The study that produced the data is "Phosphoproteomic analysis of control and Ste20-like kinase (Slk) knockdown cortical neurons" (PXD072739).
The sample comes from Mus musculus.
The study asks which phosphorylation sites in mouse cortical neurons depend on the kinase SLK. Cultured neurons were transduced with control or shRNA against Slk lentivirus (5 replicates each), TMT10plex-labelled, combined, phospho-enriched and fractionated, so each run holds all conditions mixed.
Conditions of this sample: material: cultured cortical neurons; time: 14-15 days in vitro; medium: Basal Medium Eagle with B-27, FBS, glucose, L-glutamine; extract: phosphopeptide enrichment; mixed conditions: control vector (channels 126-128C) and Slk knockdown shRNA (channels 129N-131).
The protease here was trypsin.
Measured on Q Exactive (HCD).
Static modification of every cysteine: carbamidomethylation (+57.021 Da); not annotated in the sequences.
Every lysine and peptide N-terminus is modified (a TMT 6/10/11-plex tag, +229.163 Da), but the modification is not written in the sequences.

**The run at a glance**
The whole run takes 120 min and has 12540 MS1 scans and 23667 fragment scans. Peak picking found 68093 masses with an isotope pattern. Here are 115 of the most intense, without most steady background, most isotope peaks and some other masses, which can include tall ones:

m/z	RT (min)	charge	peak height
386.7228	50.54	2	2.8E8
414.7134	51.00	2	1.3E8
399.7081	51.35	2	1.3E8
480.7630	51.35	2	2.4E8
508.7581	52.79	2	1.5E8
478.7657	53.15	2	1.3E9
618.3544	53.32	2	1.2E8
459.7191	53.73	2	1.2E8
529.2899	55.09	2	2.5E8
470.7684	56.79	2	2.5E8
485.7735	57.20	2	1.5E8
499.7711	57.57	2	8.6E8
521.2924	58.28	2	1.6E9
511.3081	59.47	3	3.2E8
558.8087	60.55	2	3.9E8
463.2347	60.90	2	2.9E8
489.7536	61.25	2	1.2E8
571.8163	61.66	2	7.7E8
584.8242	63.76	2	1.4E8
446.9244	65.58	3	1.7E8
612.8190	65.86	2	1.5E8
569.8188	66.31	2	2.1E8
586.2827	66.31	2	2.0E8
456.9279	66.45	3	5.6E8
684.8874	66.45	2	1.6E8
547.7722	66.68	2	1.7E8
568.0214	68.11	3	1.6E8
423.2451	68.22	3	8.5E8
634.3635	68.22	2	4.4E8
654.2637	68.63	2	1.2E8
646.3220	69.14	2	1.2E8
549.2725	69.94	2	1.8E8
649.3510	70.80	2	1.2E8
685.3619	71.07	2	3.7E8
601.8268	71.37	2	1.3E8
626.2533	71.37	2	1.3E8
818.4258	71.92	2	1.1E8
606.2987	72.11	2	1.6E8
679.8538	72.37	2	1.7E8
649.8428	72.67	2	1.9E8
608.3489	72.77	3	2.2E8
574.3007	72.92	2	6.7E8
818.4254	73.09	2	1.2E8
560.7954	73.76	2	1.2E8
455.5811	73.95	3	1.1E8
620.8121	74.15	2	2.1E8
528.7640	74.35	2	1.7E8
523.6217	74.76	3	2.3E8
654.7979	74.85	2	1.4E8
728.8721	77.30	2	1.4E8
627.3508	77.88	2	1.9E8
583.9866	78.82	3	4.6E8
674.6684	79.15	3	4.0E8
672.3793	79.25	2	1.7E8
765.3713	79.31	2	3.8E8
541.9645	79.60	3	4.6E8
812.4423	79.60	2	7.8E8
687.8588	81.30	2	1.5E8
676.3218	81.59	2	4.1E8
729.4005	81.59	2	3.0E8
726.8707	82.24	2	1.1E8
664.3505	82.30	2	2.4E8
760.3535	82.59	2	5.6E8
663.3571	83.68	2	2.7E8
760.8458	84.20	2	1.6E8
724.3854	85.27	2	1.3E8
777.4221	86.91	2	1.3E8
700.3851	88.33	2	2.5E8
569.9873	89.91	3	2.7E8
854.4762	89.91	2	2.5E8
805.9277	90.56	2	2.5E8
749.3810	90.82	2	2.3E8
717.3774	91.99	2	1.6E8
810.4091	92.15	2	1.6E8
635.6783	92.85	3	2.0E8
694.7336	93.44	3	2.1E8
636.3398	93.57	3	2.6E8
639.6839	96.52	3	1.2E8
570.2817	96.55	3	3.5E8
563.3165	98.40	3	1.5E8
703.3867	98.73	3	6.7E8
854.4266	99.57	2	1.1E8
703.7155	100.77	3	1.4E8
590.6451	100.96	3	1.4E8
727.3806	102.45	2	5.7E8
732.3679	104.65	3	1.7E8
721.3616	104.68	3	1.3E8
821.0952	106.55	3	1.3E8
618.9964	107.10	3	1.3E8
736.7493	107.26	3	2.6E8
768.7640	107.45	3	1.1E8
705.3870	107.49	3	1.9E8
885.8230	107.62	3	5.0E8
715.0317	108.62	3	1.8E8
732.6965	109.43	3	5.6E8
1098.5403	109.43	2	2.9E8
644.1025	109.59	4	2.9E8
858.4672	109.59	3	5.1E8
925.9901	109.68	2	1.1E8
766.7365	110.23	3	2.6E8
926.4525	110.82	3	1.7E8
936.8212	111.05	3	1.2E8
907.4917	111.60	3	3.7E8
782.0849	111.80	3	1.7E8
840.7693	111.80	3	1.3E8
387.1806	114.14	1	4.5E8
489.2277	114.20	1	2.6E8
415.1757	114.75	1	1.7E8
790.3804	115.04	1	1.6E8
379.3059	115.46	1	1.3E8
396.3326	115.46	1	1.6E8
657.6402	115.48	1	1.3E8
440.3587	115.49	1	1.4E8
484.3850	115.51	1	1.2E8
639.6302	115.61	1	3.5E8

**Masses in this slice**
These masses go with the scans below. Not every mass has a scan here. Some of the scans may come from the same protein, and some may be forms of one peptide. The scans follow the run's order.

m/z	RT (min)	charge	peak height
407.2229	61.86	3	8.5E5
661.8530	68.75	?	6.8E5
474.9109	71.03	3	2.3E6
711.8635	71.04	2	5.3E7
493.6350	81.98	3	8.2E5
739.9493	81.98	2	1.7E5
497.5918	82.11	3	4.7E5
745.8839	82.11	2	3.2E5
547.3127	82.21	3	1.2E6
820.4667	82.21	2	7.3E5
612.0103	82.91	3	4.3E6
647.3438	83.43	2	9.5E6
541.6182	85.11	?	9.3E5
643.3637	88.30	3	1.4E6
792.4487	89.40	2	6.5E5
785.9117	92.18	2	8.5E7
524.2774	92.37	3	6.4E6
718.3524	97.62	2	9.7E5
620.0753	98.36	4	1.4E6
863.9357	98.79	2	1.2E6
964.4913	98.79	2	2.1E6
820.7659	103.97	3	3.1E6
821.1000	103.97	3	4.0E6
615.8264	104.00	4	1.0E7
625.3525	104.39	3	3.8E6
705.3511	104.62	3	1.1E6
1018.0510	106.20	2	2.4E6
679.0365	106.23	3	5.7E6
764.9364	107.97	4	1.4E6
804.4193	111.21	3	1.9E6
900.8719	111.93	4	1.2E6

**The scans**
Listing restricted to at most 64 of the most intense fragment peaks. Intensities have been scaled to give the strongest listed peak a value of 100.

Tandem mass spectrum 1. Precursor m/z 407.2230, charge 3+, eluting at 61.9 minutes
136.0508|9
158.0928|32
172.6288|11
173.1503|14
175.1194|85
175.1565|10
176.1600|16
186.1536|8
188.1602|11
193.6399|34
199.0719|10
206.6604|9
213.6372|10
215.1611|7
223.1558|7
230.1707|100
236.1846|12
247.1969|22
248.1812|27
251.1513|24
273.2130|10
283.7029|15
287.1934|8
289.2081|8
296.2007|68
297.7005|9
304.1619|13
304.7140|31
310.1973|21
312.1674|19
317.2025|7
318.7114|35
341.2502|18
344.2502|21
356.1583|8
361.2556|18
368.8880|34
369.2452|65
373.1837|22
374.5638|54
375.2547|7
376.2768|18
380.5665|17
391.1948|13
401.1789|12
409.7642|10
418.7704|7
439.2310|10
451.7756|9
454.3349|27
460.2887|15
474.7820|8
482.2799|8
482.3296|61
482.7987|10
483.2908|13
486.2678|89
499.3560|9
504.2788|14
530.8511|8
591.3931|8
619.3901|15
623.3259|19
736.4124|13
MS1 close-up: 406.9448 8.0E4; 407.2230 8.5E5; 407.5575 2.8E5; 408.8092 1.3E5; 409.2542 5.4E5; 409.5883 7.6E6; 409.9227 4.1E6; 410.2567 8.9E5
Candidate peptides:
  RLHLS[+79.9663]ER (0.99)
From: Microtubule-associated serine/threonine-protein kinase 3 (Mast3, Q3U214)
Assigned peaks:
175.1194: y1
304.1619: y2
193.6399: b1++
499.3560: b2
318.7114: b3++
375.2547: b4++
158.0928: y1-NH3
373.1837: y3-H3PO4
486.2678: y4-H3PO4
623.3259: y5-H3PO4
312.1674: y5-H3PO4++
736.4124: y6-H3PO4
482.3296: b2-NH3
619.3901: b3-NH3
310.1973: b3-NH3++
409.7642: b5-H3PO4++
374.5638: precursor-H3PO4+++
230.1707: intact tag

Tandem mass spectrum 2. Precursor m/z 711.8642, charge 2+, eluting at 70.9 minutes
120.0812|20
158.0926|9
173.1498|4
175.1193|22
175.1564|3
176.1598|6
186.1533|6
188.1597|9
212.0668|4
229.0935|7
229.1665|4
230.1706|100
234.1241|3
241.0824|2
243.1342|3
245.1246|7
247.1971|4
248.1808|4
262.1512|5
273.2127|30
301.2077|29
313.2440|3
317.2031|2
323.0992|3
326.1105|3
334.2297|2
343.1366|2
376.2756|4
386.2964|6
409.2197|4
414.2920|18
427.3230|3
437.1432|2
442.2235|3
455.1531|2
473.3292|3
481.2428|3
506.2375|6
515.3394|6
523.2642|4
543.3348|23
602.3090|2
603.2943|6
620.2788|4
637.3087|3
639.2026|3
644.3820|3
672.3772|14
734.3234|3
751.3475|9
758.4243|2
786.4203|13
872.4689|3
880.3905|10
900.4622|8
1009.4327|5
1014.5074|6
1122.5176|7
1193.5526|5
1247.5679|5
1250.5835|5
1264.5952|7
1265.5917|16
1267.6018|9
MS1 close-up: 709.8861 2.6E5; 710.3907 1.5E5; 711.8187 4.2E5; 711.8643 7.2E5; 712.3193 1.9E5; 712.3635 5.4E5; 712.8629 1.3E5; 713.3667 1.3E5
Candidate peptides:
  ALEENNNFSR (0.99)
From: Stathmin-3 (Stmn3, O70166)
Assigned peaks:
175.1193: y1
262.1512: y2
409.2197: y3
523.2642: y4
637.3087: y5
751.3475: y6
880.3905: y7
1009.4327: y8
1122.5176: y9
301.2077: b1
414.2920: b2
543.3348: b3
672.3772: b4
786.4203: b5
900.4622: b6
1014.5074: b7
158.0926: y1-NH3
245.1246: y2-NH3
506.2375: y4-NH3
620.2788: y5-NH3
734.3234: y6-NH3
273.2127: a1
386.2964: a2
515.3394: a3
644.3820: a4
758.4243: a5
872.4689: a6
229.0935: internal NN
243.1342: internal LE
343.1366: internal NNN
120.0812: imm. F
230.1706: intact tag

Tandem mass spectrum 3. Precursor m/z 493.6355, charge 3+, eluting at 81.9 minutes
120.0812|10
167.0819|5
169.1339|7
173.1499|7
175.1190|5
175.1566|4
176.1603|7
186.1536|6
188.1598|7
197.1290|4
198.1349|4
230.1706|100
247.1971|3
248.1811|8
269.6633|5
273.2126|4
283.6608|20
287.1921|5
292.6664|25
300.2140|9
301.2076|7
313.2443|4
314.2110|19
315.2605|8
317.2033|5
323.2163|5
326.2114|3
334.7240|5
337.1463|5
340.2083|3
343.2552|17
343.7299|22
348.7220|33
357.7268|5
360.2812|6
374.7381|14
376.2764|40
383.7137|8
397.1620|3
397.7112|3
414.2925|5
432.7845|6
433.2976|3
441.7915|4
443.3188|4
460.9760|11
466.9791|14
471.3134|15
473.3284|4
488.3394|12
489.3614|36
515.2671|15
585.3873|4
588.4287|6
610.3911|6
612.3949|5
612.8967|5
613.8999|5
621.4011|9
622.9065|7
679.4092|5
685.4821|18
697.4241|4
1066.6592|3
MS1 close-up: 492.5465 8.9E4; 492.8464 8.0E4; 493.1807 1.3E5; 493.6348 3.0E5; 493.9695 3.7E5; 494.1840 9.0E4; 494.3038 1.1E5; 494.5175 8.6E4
Candidate peptides:
  LQRS[+79.9663]PVLK (0.99)
From: Capping protein, Arp2/3 and myosin-I linker protein 2 (Carmil2, Q3V3V9)
Assigned peaks:
376.2764: y1
489.3614: y2
588.4287: y3
685.4821: y4
343.2552: b1
471.3134: b2
314.2110: b3++
397.7112: b4++
610.3911: b3-NH3
348.7220: b4-H3PO4++
315.2605: a1
443.3188: a2
460.9760: precursor-H3PO4+++
230.1706: intact tag

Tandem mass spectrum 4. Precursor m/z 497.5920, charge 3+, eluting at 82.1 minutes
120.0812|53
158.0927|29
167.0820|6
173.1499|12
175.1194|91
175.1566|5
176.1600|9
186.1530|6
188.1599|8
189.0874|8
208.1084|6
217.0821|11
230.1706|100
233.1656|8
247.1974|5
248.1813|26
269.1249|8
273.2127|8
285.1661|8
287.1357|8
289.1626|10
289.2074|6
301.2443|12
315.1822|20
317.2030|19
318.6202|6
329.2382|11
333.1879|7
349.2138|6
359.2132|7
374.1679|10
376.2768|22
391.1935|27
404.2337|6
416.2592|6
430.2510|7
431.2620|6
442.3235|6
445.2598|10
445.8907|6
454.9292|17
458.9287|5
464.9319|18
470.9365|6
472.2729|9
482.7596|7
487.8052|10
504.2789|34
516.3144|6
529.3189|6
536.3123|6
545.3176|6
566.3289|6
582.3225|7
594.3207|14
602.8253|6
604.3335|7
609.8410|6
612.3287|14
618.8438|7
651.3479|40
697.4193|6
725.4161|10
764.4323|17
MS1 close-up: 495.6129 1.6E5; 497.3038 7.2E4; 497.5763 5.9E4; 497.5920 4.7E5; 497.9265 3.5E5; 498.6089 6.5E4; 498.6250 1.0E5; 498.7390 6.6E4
Candidate peptides:
  SSS[+79.9663]RIFLSER (0.85)
  SS[+79.9663]SRIFLSER (0.10)
From: La-related protein 4 (Larp4, Q8BWW4)
Assigned peaks for the first candidate:
175.1194: y1
391.1935: y3
504.2789: y4
651.3479: y5
764.4323: y6
317.2030: b1
404.2337: b2
158.0927: y1-NH3
287.1357: y2-NH3
374.1679: y3-NH3
315.1822: b4-H3PO4++
445.2598: b6-H3PO4++
545.3176: b8-H3PO4++
609.8410: b9-H3PO4++
289.2074: a1
464.9319: precursor-H3PO4+++
189.0874: internal SE-CO
217.0821: internal SE
120.0812: imm. F
230.1706: intact tag

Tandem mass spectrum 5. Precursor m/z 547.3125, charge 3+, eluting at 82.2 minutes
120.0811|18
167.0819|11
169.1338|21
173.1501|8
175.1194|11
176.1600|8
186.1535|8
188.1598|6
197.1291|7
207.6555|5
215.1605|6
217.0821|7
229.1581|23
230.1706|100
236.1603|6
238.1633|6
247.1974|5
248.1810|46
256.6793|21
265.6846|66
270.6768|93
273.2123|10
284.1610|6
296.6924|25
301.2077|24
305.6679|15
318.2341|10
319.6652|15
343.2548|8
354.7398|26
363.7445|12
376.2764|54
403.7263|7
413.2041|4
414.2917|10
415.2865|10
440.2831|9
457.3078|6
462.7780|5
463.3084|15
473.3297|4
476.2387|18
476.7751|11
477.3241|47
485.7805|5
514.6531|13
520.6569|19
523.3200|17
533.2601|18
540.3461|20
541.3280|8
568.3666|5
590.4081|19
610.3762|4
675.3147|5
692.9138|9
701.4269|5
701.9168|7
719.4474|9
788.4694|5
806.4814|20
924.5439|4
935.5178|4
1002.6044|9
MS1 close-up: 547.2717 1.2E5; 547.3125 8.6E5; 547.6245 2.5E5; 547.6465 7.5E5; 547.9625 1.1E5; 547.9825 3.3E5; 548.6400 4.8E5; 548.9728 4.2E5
Candidate peptides:
  ART[+79.9663]PVSELTK (0.99)
From: NEDD4-binding protein 1 (N4bp1, Q6A037)
Assigned peaks:
376.2764: y1
477.3241: y2
590.4081: y3
719.4474: y4
806.4814: y5
1002.6044: y7
301.2077: b1
457.3078: b2
229.1581: b2++
319.6652: b3++
788.4694: y5-H2O
440.2831: b2-NH3
540.3461: b3-H3PO4
270.6768: b3-H3PO4++
476.7751: b7-H3PO4++
273.2123: a1
514.6531: precursor-H3PO4+++
284.1610: internal PVS
413.2041: internal PVSE
230.1706: intact tag

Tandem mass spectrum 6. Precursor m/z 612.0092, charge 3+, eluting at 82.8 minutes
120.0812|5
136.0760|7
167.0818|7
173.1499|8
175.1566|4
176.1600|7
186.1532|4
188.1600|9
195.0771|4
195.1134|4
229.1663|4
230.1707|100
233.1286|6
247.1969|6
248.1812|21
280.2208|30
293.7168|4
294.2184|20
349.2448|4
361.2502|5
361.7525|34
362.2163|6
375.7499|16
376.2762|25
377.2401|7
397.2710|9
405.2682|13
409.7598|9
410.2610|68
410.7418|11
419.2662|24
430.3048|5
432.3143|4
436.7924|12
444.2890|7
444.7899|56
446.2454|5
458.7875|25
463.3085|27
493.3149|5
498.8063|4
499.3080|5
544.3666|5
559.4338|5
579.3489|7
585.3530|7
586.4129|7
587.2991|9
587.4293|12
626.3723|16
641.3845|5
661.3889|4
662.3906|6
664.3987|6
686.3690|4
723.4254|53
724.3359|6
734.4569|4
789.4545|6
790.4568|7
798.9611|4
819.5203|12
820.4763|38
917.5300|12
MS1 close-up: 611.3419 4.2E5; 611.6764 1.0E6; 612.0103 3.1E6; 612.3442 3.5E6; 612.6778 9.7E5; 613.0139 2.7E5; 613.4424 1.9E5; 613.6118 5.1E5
Candidate peptides:
  KYS[+79.9663]PPPYSK (0.99)
From: Isoform 4 of Neuronal tyrosine-phosphorylated phosphoinositide-3-kinase adapter 2 (Nyap2, Q8BM65-4) (or a close relative)
Assigned peaks:
376.2762: y1
463.3085: y2
626.3723: y3
723.4254: y4
362.2163: y4++
820.4763: y5
410.7418: y5++
917.5300: y6
587.4293: b1
294.2184: b1++
375.7499: b2++
819.5203: b3-H3PO4
410.2610: b3-H3PO4++
458.7875: b4-H3PO4++
559.4338: a1
579.3489: precursor-H3PO4+++
195.1134: internal PP
136.0760: imm. Y
230.1707: intact tag

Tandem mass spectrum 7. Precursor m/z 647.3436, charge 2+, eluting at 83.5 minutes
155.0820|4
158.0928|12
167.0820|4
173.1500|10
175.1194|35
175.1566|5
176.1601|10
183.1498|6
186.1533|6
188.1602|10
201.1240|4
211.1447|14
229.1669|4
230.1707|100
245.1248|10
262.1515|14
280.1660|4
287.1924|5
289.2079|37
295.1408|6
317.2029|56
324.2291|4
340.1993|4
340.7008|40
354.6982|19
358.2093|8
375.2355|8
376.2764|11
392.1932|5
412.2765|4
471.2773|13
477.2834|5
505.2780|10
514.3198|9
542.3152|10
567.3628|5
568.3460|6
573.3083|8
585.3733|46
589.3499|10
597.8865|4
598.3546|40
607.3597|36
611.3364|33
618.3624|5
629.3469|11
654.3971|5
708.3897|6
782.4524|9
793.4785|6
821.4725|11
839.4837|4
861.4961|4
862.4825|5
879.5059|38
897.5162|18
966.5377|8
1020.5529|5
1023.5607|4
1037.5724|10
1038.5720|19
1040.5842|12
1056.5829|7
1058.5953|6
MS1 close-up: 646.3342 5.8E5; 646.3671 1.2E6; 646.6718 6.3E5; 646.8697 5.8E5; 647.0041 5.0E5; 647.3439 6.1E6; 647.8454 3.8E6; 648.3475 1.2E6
Candidate peptides:
  SPGAS[+79.9663]PLLSR (0.99)
From: La-related protein 6 (Larp6, Q8BN59)
Assigned peaks:
175.1194: y1
262.1515: y2
375.2355: y3
585.3733: y5
317.2029: b1
471.2773: b3
542.3152: b4
158.0928: y1-NH3
245.1248: y2-NH3
358.2093: y3-NH3
567.3628: y5-H2O
568.3460: y5-NH3
654.3971: y6-H3PO4
782.4524: y8-H3PO4
879.5059: y9-H3PO4
611.3364: b5-H3PO4
708.3897: b6-H3PO4
821.4725: b7-H3PO4
289.2079: a1
514.3198: a4
598.3546: precursor-H3PO4++
155.0820: internal PG
183.1498: internal PL-CO
201.1240: internal LS
211.1447: internal PL
324.2291: internal PLL
230.1707: intact tag

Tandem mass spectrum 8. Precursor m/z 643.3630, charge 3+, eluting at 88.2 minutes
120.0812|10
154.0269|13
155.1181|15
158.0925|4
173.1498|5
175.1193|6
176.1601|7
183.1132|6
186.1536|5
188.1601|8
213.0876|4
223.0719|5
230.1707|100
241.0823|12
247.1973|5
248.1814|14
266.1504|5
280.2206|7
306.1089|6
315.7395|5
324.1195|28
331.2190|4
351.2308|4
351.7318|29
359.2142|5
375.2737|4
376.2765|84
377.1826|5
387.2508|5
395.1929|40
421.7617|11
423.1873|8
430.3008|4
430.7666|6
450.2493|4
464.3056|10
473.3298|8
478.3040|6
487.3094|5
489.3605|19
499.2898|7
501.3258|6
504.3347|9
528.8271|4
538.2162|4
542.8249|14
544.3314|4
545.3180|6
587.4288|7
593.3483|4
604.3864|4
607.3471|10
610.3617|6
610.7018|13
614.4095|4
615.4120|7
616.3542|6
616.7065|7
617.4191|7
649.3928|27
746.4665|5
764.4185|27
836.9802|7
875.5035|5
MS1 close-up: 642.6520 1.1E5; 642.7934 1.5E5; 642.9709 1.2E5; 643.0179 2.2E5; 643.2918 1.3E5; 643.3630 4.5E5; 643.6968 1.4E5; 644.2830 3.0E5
Candidate peptides:
  KDAS[+79.9663]LEELQK (0.99)
From: Stathmin-3 (Stmn3, O70166)
Assigned peaks:
376.2765: y1
504.3347: y2
617.4191: y3
746.4665: y4
875.5035: y5
587.4288: b1
351.7318: b2++
387.2508: b3++
487.3094: y2-NH3
421.7617: b4-H3PO4++
478.3040: b5-H3PO4++
542.8249: b6-H3PO4++
607.3471: b7-H3PO4++
610.7018: precursor-H3PO4+++
230.1707: intact tag

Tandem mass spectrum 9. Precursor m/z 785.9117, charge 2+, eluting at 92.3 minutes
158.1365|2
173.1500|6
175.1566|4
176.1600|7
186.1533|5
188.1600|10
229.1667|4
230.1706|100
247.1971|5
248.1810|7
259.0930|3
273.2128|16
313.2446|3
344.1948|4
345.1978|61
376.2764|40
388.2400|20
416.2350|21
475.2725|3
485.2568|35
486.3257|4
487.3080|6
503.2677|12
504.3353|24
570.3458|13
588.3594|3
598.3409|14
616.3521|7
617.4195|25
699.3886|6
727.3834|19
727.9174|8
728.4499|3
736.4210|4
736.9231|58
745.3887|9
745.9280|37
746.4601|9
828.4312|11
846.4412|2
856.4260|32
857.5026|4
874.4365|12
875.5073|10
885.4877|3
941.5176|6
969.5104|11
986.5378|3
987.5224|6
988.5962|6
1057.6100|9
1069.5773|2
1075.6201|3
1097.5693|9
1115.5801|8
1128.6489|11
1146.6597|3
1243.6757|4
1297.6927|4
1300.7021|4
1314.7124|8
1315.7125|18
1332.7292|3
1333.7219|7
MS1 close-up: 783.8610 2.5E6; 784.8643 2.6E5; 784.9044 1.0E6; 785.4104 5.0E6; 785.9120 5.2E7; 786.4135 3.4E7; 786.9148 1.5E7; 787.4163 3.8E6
Compared with scan 8, the neutral mass is about 357.26 Da lighter. The peaks in common include that scan's y1, y2, y3, y4 and y5.
Candidate peptides:
  DAS[+79.9663]LEELQK (0.99)
From: Stathmin-3 (Stmn3, O70166)
Assigned peaks:
376.2764: y1
504.3353: y2
617.4195: y3
746.4601: y4
875.5073: y5
988.5962: y6
345.1978: b1
416.2350: b2
486.3257: y2-H2O
487.3080: y2-NH3
728.4499: y4-H2O
857.5026: y5-H2O
1057.6100: y7-H3PO4
1128.6489: y8-H3PO4
485.2568: b3-H3PO4
598.3409: b4-H3PO4
727.3834: b5-H3PO4
856.4260: b6-H3PO4
969.5104: b7-H3PO4
1097.5693: b8-H3PO4
388.2400: a2
736.9231: precursor-H3PO4++
259.0930: internal EE
230.1706: intact tag

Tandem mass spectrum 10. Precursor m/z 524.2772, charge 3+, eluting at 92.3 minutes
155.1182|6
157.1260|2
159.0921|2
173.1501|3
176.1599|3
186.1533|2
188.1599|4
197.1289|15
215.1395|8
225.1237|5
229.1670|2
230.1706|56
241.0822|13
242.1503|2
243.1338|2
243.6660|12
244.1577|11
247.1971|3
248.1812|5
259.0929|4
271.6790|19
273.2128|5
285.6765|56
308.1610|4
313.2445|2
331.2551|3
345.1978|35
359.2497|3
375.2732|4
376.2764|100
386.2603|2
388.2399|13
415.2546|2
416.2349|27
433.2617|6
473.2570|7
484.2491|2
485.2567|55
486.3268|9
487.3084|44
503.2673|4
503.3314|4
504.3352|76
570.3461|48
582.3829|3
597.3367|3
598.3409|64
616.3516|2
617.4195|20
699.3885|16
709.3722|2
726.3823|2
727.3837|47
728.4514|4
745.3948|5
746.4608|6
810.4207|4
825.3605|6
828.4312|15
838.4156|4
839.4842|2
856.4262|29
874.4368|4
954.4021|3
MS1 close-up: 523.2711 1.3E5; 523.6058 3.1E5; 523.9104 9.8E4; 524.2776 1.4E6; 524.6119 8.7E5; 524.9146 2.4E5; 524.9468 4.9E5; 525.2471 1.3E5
Same neutral mass as scan 9, at another charge and at about the same time. Shared peaks include scan 9's b1, b2, y1, y2, y3 and y4.
Candidate peptides:
  DAS[+79.9663]LEELQK (0.99)
From: Stathmin-3 (Stmn3, O70166)
Assigned peaks:
376.2764: y1
504.3352: y2
617.4195: y3
746.4608: y4
345.1978: b1
416.2349: b2
825.3605: b5
954.4021: b6
359.2497: y1-NH3
486.3268: y2-H2O
487.3084: y2-NH3
244.1577: y2-NH3++
728.4514: y4-H2O
485.2567: b3-H3PO4
598.3409: b4-H3PO4
727.3837: b5-H3PO4
856.4262: b6-H3PO4
388.2399: a2
215.1395: internal LE-CO
225.1237: internal LE-H2O
241.0822: internal EE-H2O
242.1503: internal LQ
243.1338: internal LE
259.0929: internal EE
230.1706: intact tag

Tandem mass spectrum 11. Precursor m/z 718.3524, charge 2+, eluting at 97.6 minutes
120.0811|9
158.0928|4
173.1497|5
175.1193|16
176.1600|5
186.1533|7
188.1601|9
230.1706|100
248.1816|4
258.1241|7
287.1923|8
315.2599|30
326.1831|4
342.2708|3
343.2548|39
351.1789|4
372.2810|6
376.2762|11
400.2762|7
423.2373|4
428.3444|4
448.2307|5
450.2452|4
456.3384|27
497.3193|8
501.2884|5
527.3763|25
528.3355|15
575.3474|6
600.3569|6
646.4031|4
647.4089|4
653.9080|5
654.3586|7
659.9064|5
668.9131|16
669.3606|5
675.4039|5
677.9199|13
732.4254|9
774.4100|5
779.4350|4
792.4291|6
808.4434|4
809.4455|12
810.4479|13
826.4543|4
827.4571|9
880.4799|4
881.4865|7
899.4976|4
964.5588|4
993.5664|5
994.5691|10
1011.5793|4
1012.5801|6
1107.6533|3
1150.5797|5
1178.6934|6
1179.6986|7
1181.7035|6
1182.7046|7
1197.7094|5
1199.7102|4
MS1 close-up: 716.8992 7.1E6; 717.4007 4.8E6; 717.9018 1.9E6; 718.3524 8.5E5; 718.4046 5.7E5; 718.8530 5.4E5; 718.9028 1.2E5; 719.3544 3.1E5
Candidate peptides:
  GLQFGSS[+79.9663]FQR (0.60)
  GLQFGS[+79.9663]SFQR (0.30)
From: Disks large-associated protein 2 (Dlgap2, Q8BJ42)
Assigned peaks for the first candidate:
175.1193: y1
450.2452: y3
287.1923: b1
400.2762: b2
528.3355: b3
675.4039: b4
732.4254: b5
158.0928: y1-NH3
372.2810: a2
647.4089: a4
669.3606: precursor-H3PO4++
120.0811: imm. F
230.1706: intact tag

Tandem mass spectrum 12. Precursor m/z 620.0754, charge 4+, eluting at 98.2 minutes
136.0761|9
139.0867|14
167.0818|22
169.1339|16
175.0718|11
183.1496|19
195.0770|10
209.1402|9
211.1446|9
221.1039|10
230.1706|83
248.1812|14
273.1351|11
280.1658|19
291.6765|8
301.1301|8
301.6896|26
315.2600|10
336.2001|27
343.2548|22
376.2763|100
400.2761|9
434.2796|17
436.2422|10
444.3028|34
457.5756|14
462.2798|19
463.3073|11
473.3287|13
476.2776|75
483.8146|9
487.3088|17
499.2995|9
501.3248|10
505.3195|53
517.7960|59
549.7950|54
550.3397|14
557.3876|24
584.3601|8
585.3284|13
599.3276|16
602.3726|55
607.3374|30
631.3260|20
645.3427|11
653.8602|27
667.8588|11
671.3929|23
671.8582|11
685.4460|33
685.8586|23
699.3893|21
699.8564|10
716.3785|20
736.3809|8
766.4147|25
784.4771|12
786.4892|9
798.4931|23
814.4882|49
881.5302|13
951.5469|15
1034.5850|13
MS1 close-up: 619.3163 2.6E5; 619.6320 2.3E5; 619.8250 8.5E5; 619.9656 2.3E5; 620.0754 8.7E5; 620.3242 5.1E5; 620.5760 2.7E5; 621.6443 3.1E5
Candidate peptides:
  LTIQEHM[+15.9949]YHVPLS[+79.9663]PEK at M+1 (0.99)
From: Family with sequence similarity 171, member A1 (Fam171a1, A2ATK9)
Assigned peaks:
376.2763: y1
505.3195: y2
602.3726: y3
301.6896: y3++
343.2548: b1
444.3028: b2
557.3876: b3
685.4460: b4
814.4882: b5
951.5469: b6
476.2776: b6++
549.7950: b7++
631.3260: b8++
699.8564: b9++
487.3088: y2-H2O
584.3601: y3-H2O
671.3929: y4-H3PO4
336.2001: y4-H3PO4++
784.4771: y5-H3PO4
881.5302: y6-H3PO4
1034.5850: b7-CH4SO
315.2600: a1
786.4892: a5
183.1496: internal PL-CO
211.1446: internal PL
273.1351: internal YH-CO
301.1301: internal YH
136.0761: imm. Y
230.1706: intact tag

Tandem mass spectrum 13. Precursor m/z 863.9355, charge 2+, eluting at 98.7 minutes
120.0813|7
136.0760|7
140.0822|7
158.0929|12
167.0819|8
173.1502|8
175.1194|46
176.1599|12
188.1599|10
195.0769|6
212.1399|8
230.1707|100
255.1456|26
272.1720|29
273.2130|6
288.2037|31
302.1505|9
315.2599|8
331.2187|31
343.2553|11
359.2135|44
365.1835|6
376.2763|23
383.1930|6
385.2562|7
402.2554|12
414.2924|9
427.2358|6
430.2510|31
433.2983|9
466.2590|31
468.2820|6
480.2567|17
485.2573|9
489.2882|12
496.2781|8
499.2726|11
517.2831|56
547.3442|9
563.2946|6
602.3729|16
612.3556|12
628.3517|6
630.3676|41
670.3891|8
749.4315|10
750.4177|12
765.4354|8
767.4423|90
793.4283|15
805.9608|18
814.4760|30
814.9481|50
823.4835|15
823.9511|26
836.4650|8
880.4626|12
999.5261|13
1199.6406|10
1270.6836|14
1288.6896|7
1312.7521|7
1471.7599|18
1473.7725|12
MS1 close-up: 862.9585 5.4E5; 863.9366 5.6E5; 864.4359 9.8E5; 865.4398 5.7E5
Candidate peptides:
  EASLYS[+79.9663]PPSTLPR (0.99)
From: Semaphorin-6D (Sema6d, Q76KF0)
Assigned peaks:
175.1194: y1
272.1720: y2
385.2562: y3
670.3891: y6
767.4423: y7
359.2135: b1
430.2510: b2
517.2831: b3
630.3676: b4
793.4283: b5
158.0929: y1-NH3
255.1456: y2-NH3
749.4315: y7-H2O
750.4177: y7-NH3
836.4650: y8-H3PO4
999.5261: y9-H3PO4
1199.6406: y11-H3PO4
1270.6836: y12-H3PO4
499.2726: b3-H2O
612.3556: b4-H2O
331.2187: a1
402.2554: a2
489.2882: a3
602.3729: a4
765.4354: a5
814.9481: precursor-H3PO4++
383.1930: internal PPST
496.2781: internal PPSTL
136.0760: imm. Y
230.1707: intact tag

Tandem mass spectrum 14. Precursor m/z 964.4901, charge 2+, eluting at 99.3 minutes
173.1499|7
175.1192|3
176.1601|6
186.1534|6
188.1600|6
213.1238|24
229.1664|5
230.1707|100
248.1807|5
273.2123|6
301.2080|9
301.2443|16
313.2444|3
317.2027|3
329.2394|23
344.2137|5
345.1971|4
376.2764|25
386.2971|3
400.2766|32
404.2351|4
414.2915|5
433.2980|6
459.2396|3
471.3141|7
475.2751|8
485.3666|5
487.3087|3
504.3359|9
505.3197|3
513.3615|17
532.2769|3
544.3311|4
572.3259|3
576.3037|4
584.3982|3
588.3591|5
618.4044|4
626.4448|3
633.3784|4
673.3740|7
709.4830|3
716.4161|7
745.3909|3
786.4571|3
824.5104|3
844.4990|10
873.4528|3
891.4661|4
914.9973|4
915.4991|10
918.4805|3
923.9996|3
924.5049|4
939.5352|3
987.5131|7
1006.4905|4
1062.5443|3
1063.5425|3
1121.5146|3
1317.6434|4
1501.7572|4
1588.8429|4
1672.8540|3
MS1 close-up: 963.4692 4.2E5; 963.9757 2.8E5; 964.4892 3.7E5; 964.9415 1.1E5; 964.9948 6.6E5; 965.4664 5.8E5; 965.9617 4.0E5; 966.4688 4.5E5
Candidate peptides:
  VAILT[+79.9663]DDEEEQK (0.99)
From: Major facilitator superfamily domain-containing protein 6 (Mfsd6, Q8CBH5)
Assigned peaks:
376.2764: y1
504.3359: y2
633.3784: y3
891.4661: y5
1006.4905: y6
1121.5146: y7
329.2394: b1
400.2766: b2
513.3615: b3
626.4448: b4
487.3087: y2-NH3
745.3909: y4-NH3
873.4528: y5-H2O
1317.6434: y9-H3PO4
1501.7572: y11-H3PO4
709.4830: b5-H3PO4
824.5104: b6-H3PO4
939.5352: b7-H3PO4
301.2443: a1
485.3666: a3
915.4991: precursor-H3PO4++
230.1707: intact tag

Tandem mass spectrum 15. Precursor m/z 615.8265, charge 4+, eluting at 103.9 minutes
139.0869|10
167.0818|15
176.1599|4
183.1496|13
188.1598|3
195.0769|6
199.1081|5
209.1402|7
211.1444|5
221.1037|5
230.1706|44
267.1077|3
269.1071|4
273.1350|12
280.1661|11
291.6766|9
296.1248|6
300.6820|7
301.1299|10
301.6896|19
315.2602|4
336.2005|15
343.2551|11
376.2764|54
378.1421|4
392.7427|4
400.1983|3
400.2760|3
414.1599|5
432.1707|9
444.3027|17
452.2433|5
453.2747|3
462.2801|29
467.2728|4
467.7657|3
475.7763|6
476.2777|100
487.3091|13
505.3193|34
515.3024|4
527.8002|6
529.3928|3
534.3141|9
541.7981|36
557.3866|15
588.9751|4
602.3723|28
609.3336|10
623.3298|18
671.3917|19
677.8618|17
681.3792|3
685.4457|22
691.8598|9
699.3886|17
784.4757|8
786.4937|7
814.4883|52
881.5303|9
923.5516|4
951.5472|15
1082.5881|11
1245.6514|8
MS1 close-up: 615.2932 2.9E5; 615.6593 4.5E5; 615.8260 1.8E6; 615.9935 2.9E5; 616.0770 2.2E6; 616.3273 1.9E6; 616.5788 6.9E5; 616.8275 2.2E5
Candidate peptides:
  LTIQEHMYHVPLS[+79.9663]PEK (0.99)
From: Family with sequence similarity 171, member A1 (Fam171a1, A2ATK9)
Assigned peaks:
376.2764: y1
505.3193: y2
602.3723: y3
301.6896: y3++
343.2551: b1
444.3027: b2
557.3866: b3
685.4457: b4
814.4883: b5
951.5472: b6
476.2777: b6++
1082.5881: b7
541.7981: b7++
1245.6514: b8
623.3298: b8++
691.8598: b9++
487.3091: y2-H2O
671.3917: y4-H3PO4
336.2005: y4-H3PO4++
784.4757: y5-H3PO4
392.7427: y5-H3PO4++
881.5303: y6-H3PO4
467.2728: b6-H2O++
467.7657: b6-NH3++
315.2602: a1
529.3928: a3
786.4937: a5
923.5516: a6
183.1496: internal PL-CO
211.1444: internal PL
267.1077: internal EH
269.1071: internal HM
273.1350: internal YH-CO
301.1299: internal YH
378.1421: internal PLS[+79.9663]
400.1983: internal YHV
432.1707: internal HMY
230.1706: intact tag

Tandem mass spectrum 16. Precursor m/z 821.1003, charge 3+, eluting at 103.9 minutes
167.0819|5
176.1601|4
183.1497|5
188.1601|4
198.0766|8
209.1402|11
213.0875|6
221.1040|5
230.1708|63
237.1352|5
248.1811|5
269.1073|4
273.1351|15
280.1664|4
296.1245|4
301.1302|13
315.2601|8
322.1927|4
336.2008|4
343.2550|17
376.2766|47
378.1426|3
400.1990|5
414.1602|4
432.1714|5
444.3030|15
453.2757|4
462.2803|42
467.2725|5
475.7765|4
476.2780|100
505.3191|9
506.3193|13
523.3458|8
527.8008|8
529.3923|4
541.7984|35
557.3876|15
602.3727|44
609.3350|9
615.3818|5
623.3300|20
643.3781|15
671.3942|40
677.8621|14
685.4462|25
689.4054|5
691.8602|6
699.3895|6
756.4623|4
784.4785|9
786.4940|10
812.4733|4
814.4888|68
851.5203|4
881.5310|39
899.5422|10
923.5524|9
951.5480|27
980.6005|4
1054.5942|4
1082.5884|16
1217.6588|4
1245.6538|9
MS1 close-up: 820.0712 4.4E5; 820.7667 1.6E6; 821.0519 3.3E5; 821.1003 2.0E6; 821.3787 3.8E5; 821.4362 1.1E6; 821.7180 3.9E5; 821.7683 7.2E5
Candidate peptides:
  LTIQEHMYHVPLS[+79.9663]PEK at M+1 (0.99)
From: Family with sequence similarity 171, member A1 (Fam171a1, A2ATK9)
Assigned peaks:
376.2766: y1
505.3191: y2
602.3727: y3
343.2550: b1
444.3030: b2
557.3876: b3
685.4462: b4
814.4888: b5
951.5480: b6
476.2780: b6++
1082.5884: b7
541.7984: b7++
1245.6538: b8
623.3300: b8++
691.8602: b9++
671.3942: y4-H3PO4
336.2008: y4-H3PO4++
784.4785: y5-H3PO4
881.5310: y6-H3PO4
980.6005: y7-H3PO4
467.2725: b6-H2O++
315.2601: a1
529.3923: a3
786.4940: a5
923.5524: a6
1054.5942: a7
1217.6588: a8
209.1402: internal HV-CO
237.1352: internal HV
269.1073: internal HM
273.1351: internal YH-CO
301.1302: internal YH
378.1426: internal PLS[+79.9663]
400.1990: internal YHV
432.1714: internal HMY
230.1708: intact tag
506.3193: y2 iso1

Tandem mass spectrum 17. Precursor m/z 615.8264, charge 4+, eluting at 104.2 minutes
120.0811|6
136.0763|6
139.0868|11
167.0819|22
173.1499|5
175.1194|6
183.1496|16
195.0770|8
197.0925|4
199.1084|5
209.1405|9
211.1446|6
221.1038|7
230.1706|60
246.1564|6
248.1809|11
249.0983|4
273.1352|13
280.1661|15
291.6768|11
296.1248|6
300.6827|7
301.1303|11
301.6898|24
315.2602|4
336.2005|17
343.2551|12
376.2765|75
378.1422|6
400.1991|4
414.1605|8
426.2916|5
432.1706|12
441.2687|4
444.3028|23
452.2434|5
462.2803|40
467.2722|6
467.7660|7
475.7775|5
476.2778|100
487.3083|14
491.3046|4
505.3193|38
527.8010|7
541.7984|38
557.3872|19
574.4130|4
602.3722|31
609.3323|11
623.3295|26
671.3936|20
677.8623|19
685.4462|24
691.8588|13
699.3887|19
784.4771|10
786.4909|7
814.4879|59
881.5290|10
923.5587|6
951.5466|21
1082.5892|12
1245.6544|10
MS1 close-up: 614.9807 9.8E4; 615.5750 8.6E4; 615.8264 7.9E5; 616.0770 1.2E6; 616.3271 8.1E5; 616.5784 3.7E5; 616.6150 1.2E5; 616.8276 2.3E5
Same precursor as scan 15 and at about the same time. The peaks in common include that scan's b7++, b8, b8++, b9++, y1, y2, y3 and y3++.
Candidate peptides:
  LTIQEHMYHVPLS[+79.9663]PEK (0.99)
From: Family with sequence similarity 171, member A1 (Fam171a1, A2ATK9)
Assigned peaks:
376.2765: y1
505.3193: y2
602.3722: y3
301.6898: y3++
343.2551: b1
444.3028: b2
557.3872: b3
685.4462: b4
814.4879: b5
951.5466: b6
476.2778: b6++
1082.5892: b7
541.7984: b7++
1245.6544: b8
623.3295: b8++
691.8588: b9++
487.3083: y2-H2O
671.3936: y4-H3PO4
336.2005: y4-H3PO4++
784.4771: y5-H3PO4
881.5290: y6-H3PO4
441.2687: y6-H3PO4++
426.2916: b2-H2O
467.2722: b6-H2O++
467.7660: b6-NH3++
315.2602: a1
786.4909: a5
923.5587: a6
183.1496: internal PL-CO
211.1446: internal PL
273.1352: internal YH-CO
301.1303: internal YH
378.1422: internal PLS[+79.9663]
400.1991: internal YHV
432.1706: internal HMY
136.0763: imm. Y
230.1706: intact tag

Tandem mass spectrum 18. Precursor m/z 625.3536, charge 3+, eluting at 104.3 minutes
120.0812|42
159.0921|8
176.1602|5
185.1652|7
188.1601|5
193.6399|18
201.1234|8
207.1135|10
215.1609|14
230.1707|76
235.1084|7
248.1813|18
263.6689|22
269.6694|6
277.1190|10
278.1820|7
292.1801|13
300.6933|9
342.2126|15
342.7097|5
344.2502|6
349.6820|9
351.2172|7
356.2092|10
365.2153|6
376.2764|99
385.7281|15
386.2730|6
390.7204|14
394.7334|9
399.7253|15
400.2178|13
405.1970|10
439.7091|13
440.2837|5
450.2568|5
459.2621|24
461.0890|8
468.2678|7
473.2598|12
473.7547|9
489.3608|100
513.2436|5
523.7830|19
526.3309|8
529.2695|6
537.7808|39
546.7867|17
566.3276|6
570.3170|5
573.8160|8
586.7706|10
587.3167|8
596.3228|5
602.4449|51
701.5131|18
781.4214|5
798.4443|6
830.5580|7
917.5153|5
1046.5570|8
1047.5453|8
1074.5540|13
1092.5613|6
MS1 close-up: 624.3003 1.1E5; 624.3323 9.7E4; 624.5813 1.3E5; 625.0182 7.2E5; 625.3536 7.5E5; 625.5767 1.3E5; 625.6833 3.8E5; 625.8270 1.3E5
Candidate peptides:
  RAS[+79.9663]GQSFEVILK at M+1 (0.98)
From: Stathmin-3 (Stmn3, O70166)
Assigned peaks:
376.2764: y1
489.3608: y2
602.4449: y3
701.5131: y4
830.5580: y5
386.2730: b1
193.6399: b1++
405.1970: b5++
586.7706: b8++
440.2837: b2-NH3
526.3309: b3-H3PO4
263.6689: b3-H3PO4++
292.1801: b4-H3PO4++
356.2092: b5-H3PO4++
798.4443: b6-H3PO4
399.7253: b6-H3PO4++
439.7091: b6-H2O++
473.2598: b7-H3PO4++
513.2436: b7-H2O++
1074.5540: b8-H3PO4
537.7808: b8-H3PO4++
587.3167: b9-H3PO4++
207.1135: internal SF-CO
235.1084: internal SF
277.1190: internal FE
120.0812: imm. F
230.1707: intact tag

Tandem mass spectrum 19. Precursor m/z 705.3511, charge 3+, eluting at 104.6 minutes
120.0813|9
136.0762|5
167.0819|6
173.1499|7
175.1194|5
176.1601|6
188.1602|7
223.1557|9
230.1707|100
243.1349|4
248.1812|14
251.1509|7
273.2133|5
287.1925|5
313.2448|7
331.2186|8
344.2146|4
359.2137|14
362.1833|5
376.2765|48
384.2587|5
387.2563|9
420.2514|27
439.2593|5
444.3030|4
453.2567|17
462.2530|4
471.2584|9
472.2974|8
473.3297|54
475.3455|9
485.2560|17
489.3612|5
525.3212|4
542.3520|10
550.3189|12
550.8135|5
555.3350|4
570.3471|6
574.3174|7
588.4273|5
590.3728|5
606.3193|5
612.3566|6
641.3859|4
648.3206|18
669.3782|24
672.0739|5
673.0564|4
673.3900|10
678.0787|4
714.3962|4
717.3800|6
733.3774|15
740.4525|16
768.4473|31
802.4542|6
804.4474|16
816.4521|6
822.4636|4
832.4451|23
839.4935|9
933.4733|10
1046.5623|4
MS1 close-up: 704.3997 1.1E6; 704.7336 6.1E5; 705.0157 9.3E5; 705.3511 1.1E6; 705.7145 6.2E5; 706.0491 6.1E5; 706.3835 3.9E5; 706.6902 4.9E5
Candidate peptides:
  ELM[+15.9949]GGVHLEMMS[+79.9663]PK at M+1 (0.99)
From: Family with sequence similarity 171, member A1 (Fam171a1, A2ATK9)
Assigned peaks:
376.2765: y1
473.3297: y2
359.2137: b1
472.2974: b2
733.3774: b5
832.4451: b6
485.2560: b7++
606.3193: b9++
542.3520: y3-H3PO4
673.3900: y4-H3PO4
933.4733: y6-H3PO4
1046.5623: y7-H3PO4
555.3350: b3-CH4SO
612.3566: b4-CH4SO
669.3782: b5-CH4SO
768.4473: b6-CH4SO
331.2186: a1
444.3030: a2
804.4474: a6
230.1707: intact tag

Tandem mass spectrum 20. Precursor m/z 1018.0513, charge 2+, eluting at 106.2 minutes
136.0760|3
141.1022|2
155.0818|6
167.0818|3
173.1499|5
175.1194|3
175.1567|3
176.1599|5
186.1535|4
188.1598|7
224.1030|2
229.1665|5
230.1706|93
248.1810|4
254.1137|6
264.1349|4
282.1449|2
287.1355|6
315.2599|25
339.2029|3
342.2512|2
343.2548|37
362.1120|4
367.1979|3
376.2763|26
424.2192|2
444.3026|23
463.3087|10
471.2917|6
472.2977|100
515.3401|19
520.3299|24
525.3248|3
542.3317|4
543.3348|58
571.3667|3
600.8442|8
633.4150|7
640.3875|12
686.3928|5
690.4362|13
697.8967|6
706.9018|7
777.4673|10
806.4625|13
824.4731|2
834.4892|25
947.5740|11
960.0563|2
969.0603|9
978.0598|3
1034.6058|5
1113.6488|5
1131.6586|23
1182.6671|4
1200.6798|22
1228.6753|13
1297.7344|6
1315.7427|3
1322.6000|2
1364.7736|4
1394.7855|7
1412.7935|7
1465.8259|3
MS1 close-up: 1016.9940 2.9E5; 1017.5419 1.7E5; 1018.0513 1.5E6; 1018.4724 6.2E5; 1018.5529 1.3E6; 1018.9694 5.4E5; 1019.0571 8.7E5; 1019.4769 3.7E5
Candidate peptides:
  LEAPPS[+79.9663]PSLGSGLGSK (0.99)
From: Capping protein, Arp2/3 and myosin-I linker protein 2 (Carmil2, Q3V3V9)
Assigned peaks:
376.2763: y1
463.3087: y2
520.3299: y3
633.4150: y4
690.4362: y5
777.4673: y6
834.4892: y7
947.5740: y8
1034.6058: y9
1131.6586: y10
343.2548: b1
472.2977: b2
543.3348: b3
640.3875: b4
1113.6488: y10-H2O
1200.6798: y11-H3PO4
600.8442: y11-H3PO4++
1297.7344: y12-H3PO4
1394.7855: y13-H3PO4
697.8967: y13-H3PO4++
1465.8259: y14-H3PO4
525.3248: b3-H2O
806.4625: b6-H3PO4
315.2599: a1
444.3026: a2
515.3401: a3
969.0603: precursor-H3PO4++
362.1120: internal PPS[+79.9663]
230.1706: intact tag

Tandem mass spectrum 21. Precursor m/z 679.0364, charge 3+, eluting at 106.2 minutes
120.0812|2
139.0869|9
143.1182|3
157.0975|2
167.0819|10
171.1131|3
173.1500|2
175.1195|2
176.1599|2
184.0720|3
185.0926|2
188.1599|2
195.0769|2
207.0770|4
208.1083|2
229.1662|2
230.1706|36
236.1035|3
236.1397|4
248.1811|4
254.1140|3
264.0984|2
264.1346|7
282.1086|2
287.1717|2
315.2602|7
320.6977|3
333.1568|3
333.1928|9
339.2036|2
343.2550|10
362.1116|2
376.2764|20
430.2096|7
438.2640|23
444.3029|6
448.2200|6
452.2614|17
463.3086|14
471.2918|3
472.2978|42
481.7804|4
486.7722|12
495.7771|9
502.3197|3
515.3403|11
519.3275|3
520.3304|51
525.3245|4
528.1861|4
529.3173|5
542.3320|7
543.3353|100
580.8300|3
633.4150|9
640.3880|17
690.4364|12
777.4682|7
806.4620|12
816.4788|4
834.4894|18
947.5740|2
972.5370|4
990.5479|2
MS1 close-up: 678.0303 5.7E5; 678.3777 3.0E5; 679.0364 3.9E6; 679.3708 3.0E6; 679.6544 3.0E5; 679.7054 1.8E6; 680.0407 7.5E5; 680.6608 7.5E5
The same neutral mass as scan 20, at another charge and at about the same time. The peaks in common include that scan's y1, y2, y3, y4, y5, y6, y7 and y8.
Candidate peptides:
  LEAPPS[+79.9663]PSLGSGLGSK (0.98)
From: Capping protein, Arp2/3 and myosin-I linker protein 2 (Carmil2, Q3V3V9)
Assigned peaks:
376.2764: y1
463.3086: y2
520.3304: y3
633.4150: y4
690.4364: y5
777.4682: y6
834.4894: y7
947.5740: y8
343.2550: b1
472.2978: b2
543.3353: b3
640.3880: b4
502.3197: y3-H2O
816.4788: y7-H2O
525.3245: b3-H2O
806.4620: b6-H3PO4
990.5479: b8-H3PO4
315.2602: a1
444.3029: a2
515.3403: a3
143.1182: internal LG-CO
157.0975: internal PS-CO
167.0819: internal PS-H2O
171.1131: internal LG
185.0926: internal PS
362.1116: internal PPS[+79.9663]
230.1706: intact tag

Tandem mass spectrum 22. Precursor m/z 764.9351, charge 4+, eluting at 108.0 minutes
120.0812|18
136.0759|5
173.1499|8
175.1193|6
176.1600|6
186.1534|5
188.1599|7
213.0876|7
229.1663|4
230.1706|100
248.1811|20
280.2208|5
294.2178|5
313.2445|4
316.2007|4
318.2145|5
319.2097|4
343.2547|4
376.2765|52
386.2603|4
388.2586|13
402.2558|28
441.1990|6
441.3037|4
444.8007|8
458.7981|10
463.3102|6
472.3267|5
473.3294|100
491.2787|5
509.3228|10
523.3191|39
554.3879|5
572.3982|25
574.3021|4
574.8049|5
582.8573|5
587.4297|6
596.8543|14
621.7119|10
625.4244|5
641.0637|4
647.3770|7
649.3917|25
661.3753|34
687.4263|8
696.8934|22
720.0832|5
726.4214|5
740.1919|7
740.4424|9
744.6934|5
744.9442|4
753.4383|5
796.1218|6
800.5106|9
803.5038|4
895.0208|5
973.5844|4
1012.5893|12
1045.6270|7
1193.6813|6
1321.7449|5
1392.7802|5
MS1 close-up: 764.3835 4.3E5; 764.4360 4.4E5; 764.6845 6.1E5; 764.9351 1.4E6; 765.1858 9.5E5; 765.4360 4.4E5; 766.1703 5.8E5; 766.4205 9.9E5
Candidate peptides:
  KSELEFEALKT[+79.9663]PDLDVPK at M+1 (0.99)
From: WD repeat-containing protein 44 (Wdr44, Q6NVE8)
Assigned peaks:
376.2765: y1
473.3294: y2
572.3982: y3
687.4263: y4
800.5106: y5
1012.5893: y7
587.4297: b1
294.2178: b1++
803.5038: b3
402.2558: b3++
458.7981: b4++
1045.6270: b5
523.3191: b5++
596.8543: b6++
1321.7449: b7
661.3753: b7++
1392.7802: b8
696.8934: b8++
753.4383: b9++
621.7119: b10+++
554.3879: y3-H2O
973.5844: b11-H3PO4++
1193.6813: b15-H3PO4++
740.1919: precursor-H3PO4++++
213.0876: internal PD
441.1990: internal PDLD
120.0812: imm. F
230.1706: intact tag
740.4424: precursor-H3PO4++++ iso1

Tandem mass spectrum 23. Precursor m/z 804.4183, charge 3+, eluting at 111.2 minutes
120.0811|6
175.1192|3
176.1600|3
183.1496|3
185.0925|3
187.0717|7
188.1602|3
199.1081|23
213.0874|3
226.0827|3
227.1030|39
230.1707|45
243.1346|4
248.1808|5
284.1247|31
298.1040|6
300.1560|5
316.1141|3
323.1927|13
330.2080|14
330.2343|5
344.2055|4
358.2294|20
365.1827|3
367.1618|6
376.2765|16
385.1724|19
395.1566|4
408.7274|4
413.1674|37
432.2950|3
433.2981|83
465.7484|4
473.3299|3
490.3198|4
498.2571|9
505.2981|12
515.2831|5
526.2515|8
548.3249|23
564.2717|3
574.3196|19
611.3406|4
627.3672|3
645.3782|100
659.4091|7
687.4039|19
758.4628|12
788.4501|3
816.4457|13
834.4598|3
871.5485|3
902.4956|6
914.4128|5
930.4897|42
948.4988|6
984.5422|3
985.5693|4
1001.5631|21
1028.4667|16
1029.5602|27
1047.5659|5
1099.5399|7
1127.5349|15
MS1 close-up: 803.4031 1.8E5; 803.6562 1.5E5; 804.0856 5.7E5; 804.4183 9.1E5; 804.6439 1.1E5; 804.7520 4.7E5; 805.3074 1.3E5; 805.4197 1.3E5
Candidate peptides:
  QFS[+79.9663]LENVPEGELLPDGK at M+1 (0.99)
From: NEDD4-binding protein 1 (N4bp1, Q6A037)
Assigned peaks:
376.2765: y1
433.2981: y2
548.3249: y3
645.3782: y4
323.1927: y4++
758.4628: y5
871.5485: y6
358.2294: b1
505.2981: b2
1028.4667: b6
1127.5349: b7
627.3672: y4-H2O
574.3196: b3-H3PO4
687.4039: b4-H3PO4
816.4457: b5-H3PO4
930.4897: b6-H3PO4
1029.5602: b7-H3PO4
330.2343: a1
1099.5399: a7
185.0925: internal PD-CO
187.0717: internal EG
199.1081: internal PE-CO
213.0874: internal PD
227.1030: internal PE
243.1346: internal LE
284.1247: internal PEG
298.1040: internal EGE-H2O
300.1560: internal GEL
316.1141: internal EGE
413.1674: internal PEGE
526.2515: internal PEGEL
120.0811: imm. F
230.1707: intact tag

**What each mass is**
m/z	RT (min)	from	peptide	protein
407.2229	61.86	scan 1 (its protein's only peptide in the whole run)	RLHLS[+79.9663]ER	Mast3 (rests on one peptide)
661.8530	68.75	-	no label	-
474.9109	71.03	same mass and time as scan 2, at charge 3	ALEENNNFSR	Stmn3
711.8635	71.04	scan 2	ALEENNNFSR	Stmn3
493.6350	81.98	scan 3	LQRS[+79.9663]PVLK	Carmil2
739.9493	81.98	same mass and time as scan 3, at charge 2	LQRS[+79.9663]PVLK	Carmil2
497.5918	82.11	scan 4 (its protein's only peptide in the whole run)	SSS[+79.9663]RIFLSER (site uncertain)	Larp4 (rests on one peptide)
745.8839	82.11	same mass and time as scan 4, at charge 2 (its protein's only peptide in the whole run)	SSS[+79.9663]RIFLSER (site uncertain)	Larp4 (rests on one peptide)
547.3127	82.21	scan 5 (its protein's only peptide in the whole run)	ART[+79.9663]PVSELTK	N4bp1 (rests on one peptide)
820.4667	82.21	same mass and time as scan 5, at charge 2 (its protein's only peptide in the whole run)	ART[+79.9663]PVSELTK	N4bp1 (rests on one peptide)
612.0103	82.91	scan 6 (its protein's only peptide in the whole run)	KYS[+79.9663]PPPYSK	Nyap2 (or a close relative) (rests on one peptide)
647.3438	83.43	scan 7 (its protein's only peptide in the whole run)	SPGAS[+79.9663]PLLSR	Larp6 (rests on one peptide)
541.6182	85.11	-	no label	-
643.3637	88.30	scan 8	KDAS[+79.9663]LEELQK	Stmn3
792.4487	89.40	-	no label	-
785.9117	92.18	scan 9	DAS[+79.9663]LEELQK	Stmn3
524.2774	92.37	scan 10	DAS[+79.9663]LEELQK	Stmn3
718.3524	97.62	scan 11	GLQFGSS[+79.9663]FQR (site uncertain)	Dlgap2
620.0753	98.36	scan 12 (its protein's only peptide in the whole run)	LTIQEHM[+15.9949]YHVPLS[+79.9663]PEK at M+1	Fam171a1 (rests on one peptide)
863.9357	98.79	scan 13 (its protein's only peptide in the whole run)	EASLYS[+79.9663]PPSTLPR	Sema6d (rests on one peptide)
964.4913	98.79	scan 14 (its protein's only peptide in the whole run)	VAILT[+79.9663]DDEEEQK	Mfsd6 (rests on one peptide)
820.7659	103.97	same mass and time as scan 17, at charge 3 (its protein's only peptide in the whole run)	LTIQEHMYHVPLS[+79.9663]PEK	Fam171a1 (rests on one peptide)
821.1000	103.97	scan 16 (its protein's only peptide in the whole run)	LTIQEHMYHVPLS[+79.9663]PEK at M+1	Fam171a1 (rests on one peptide)
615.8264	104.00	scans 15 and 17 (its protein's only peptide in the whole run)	LTIQEHMYHVPLS[+79.9663]PEK	Fam171a1 (rests on one peptide)
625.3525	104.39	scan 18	RAS[+79.9663]GQSFEVILK at M+1	Stmn3
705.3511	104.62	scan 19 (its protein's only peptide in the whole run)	ELM[+15.9949]GGVHLEMMS[+79.9663]PK at M+1	Fam171a1 (rests on one peptide)
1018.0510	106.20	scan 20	LEAPPS[+79.9663]PSLGSGLGSK	Carmil2
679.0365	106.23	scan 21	LEAPPS[+79.9663]PSLGSGLGSK	Carmil2
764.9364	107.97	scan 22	KSELEFEALKT[+79.9663]PDLDVPK at M+1	Wdr44
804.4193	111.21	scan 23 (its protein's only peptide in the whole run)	QFS[+79.9663]LENVPEGELLPDGK at M+1	N4bp1 (rests on one peptide)
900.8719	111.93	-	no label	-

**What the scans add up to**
- Scans 2, 8, 9, 10 and 18: 4 peptides of Stathmin-3 (Stmn3, O70166). These scans cover residues 48-59, 78-87 and 121-130 of its 180 residues.
- Scans 3, 20 and 21: 2 peptides of Capping protein, Arp2/3 and myosin-I linker protein 2 (Carmil2, Q3V3V9). These scans cover residues 1239-1246 and 1251-1266 of its 1296 residues.
- Scans 5 and 23: 2 peptides of NEDD4-binding protein 1 (N4bp1, Q6A037). These scans cover residues 239-248 and 297-313 of its 893 residues.
- Scans 12, 15, 16, 17 and 19: 2 peptides of Family with sequence similarity 171, member A1 (Fam171a1, A2ATK9). These scans cover residues 392-405 and 513-528 of its 892 residues.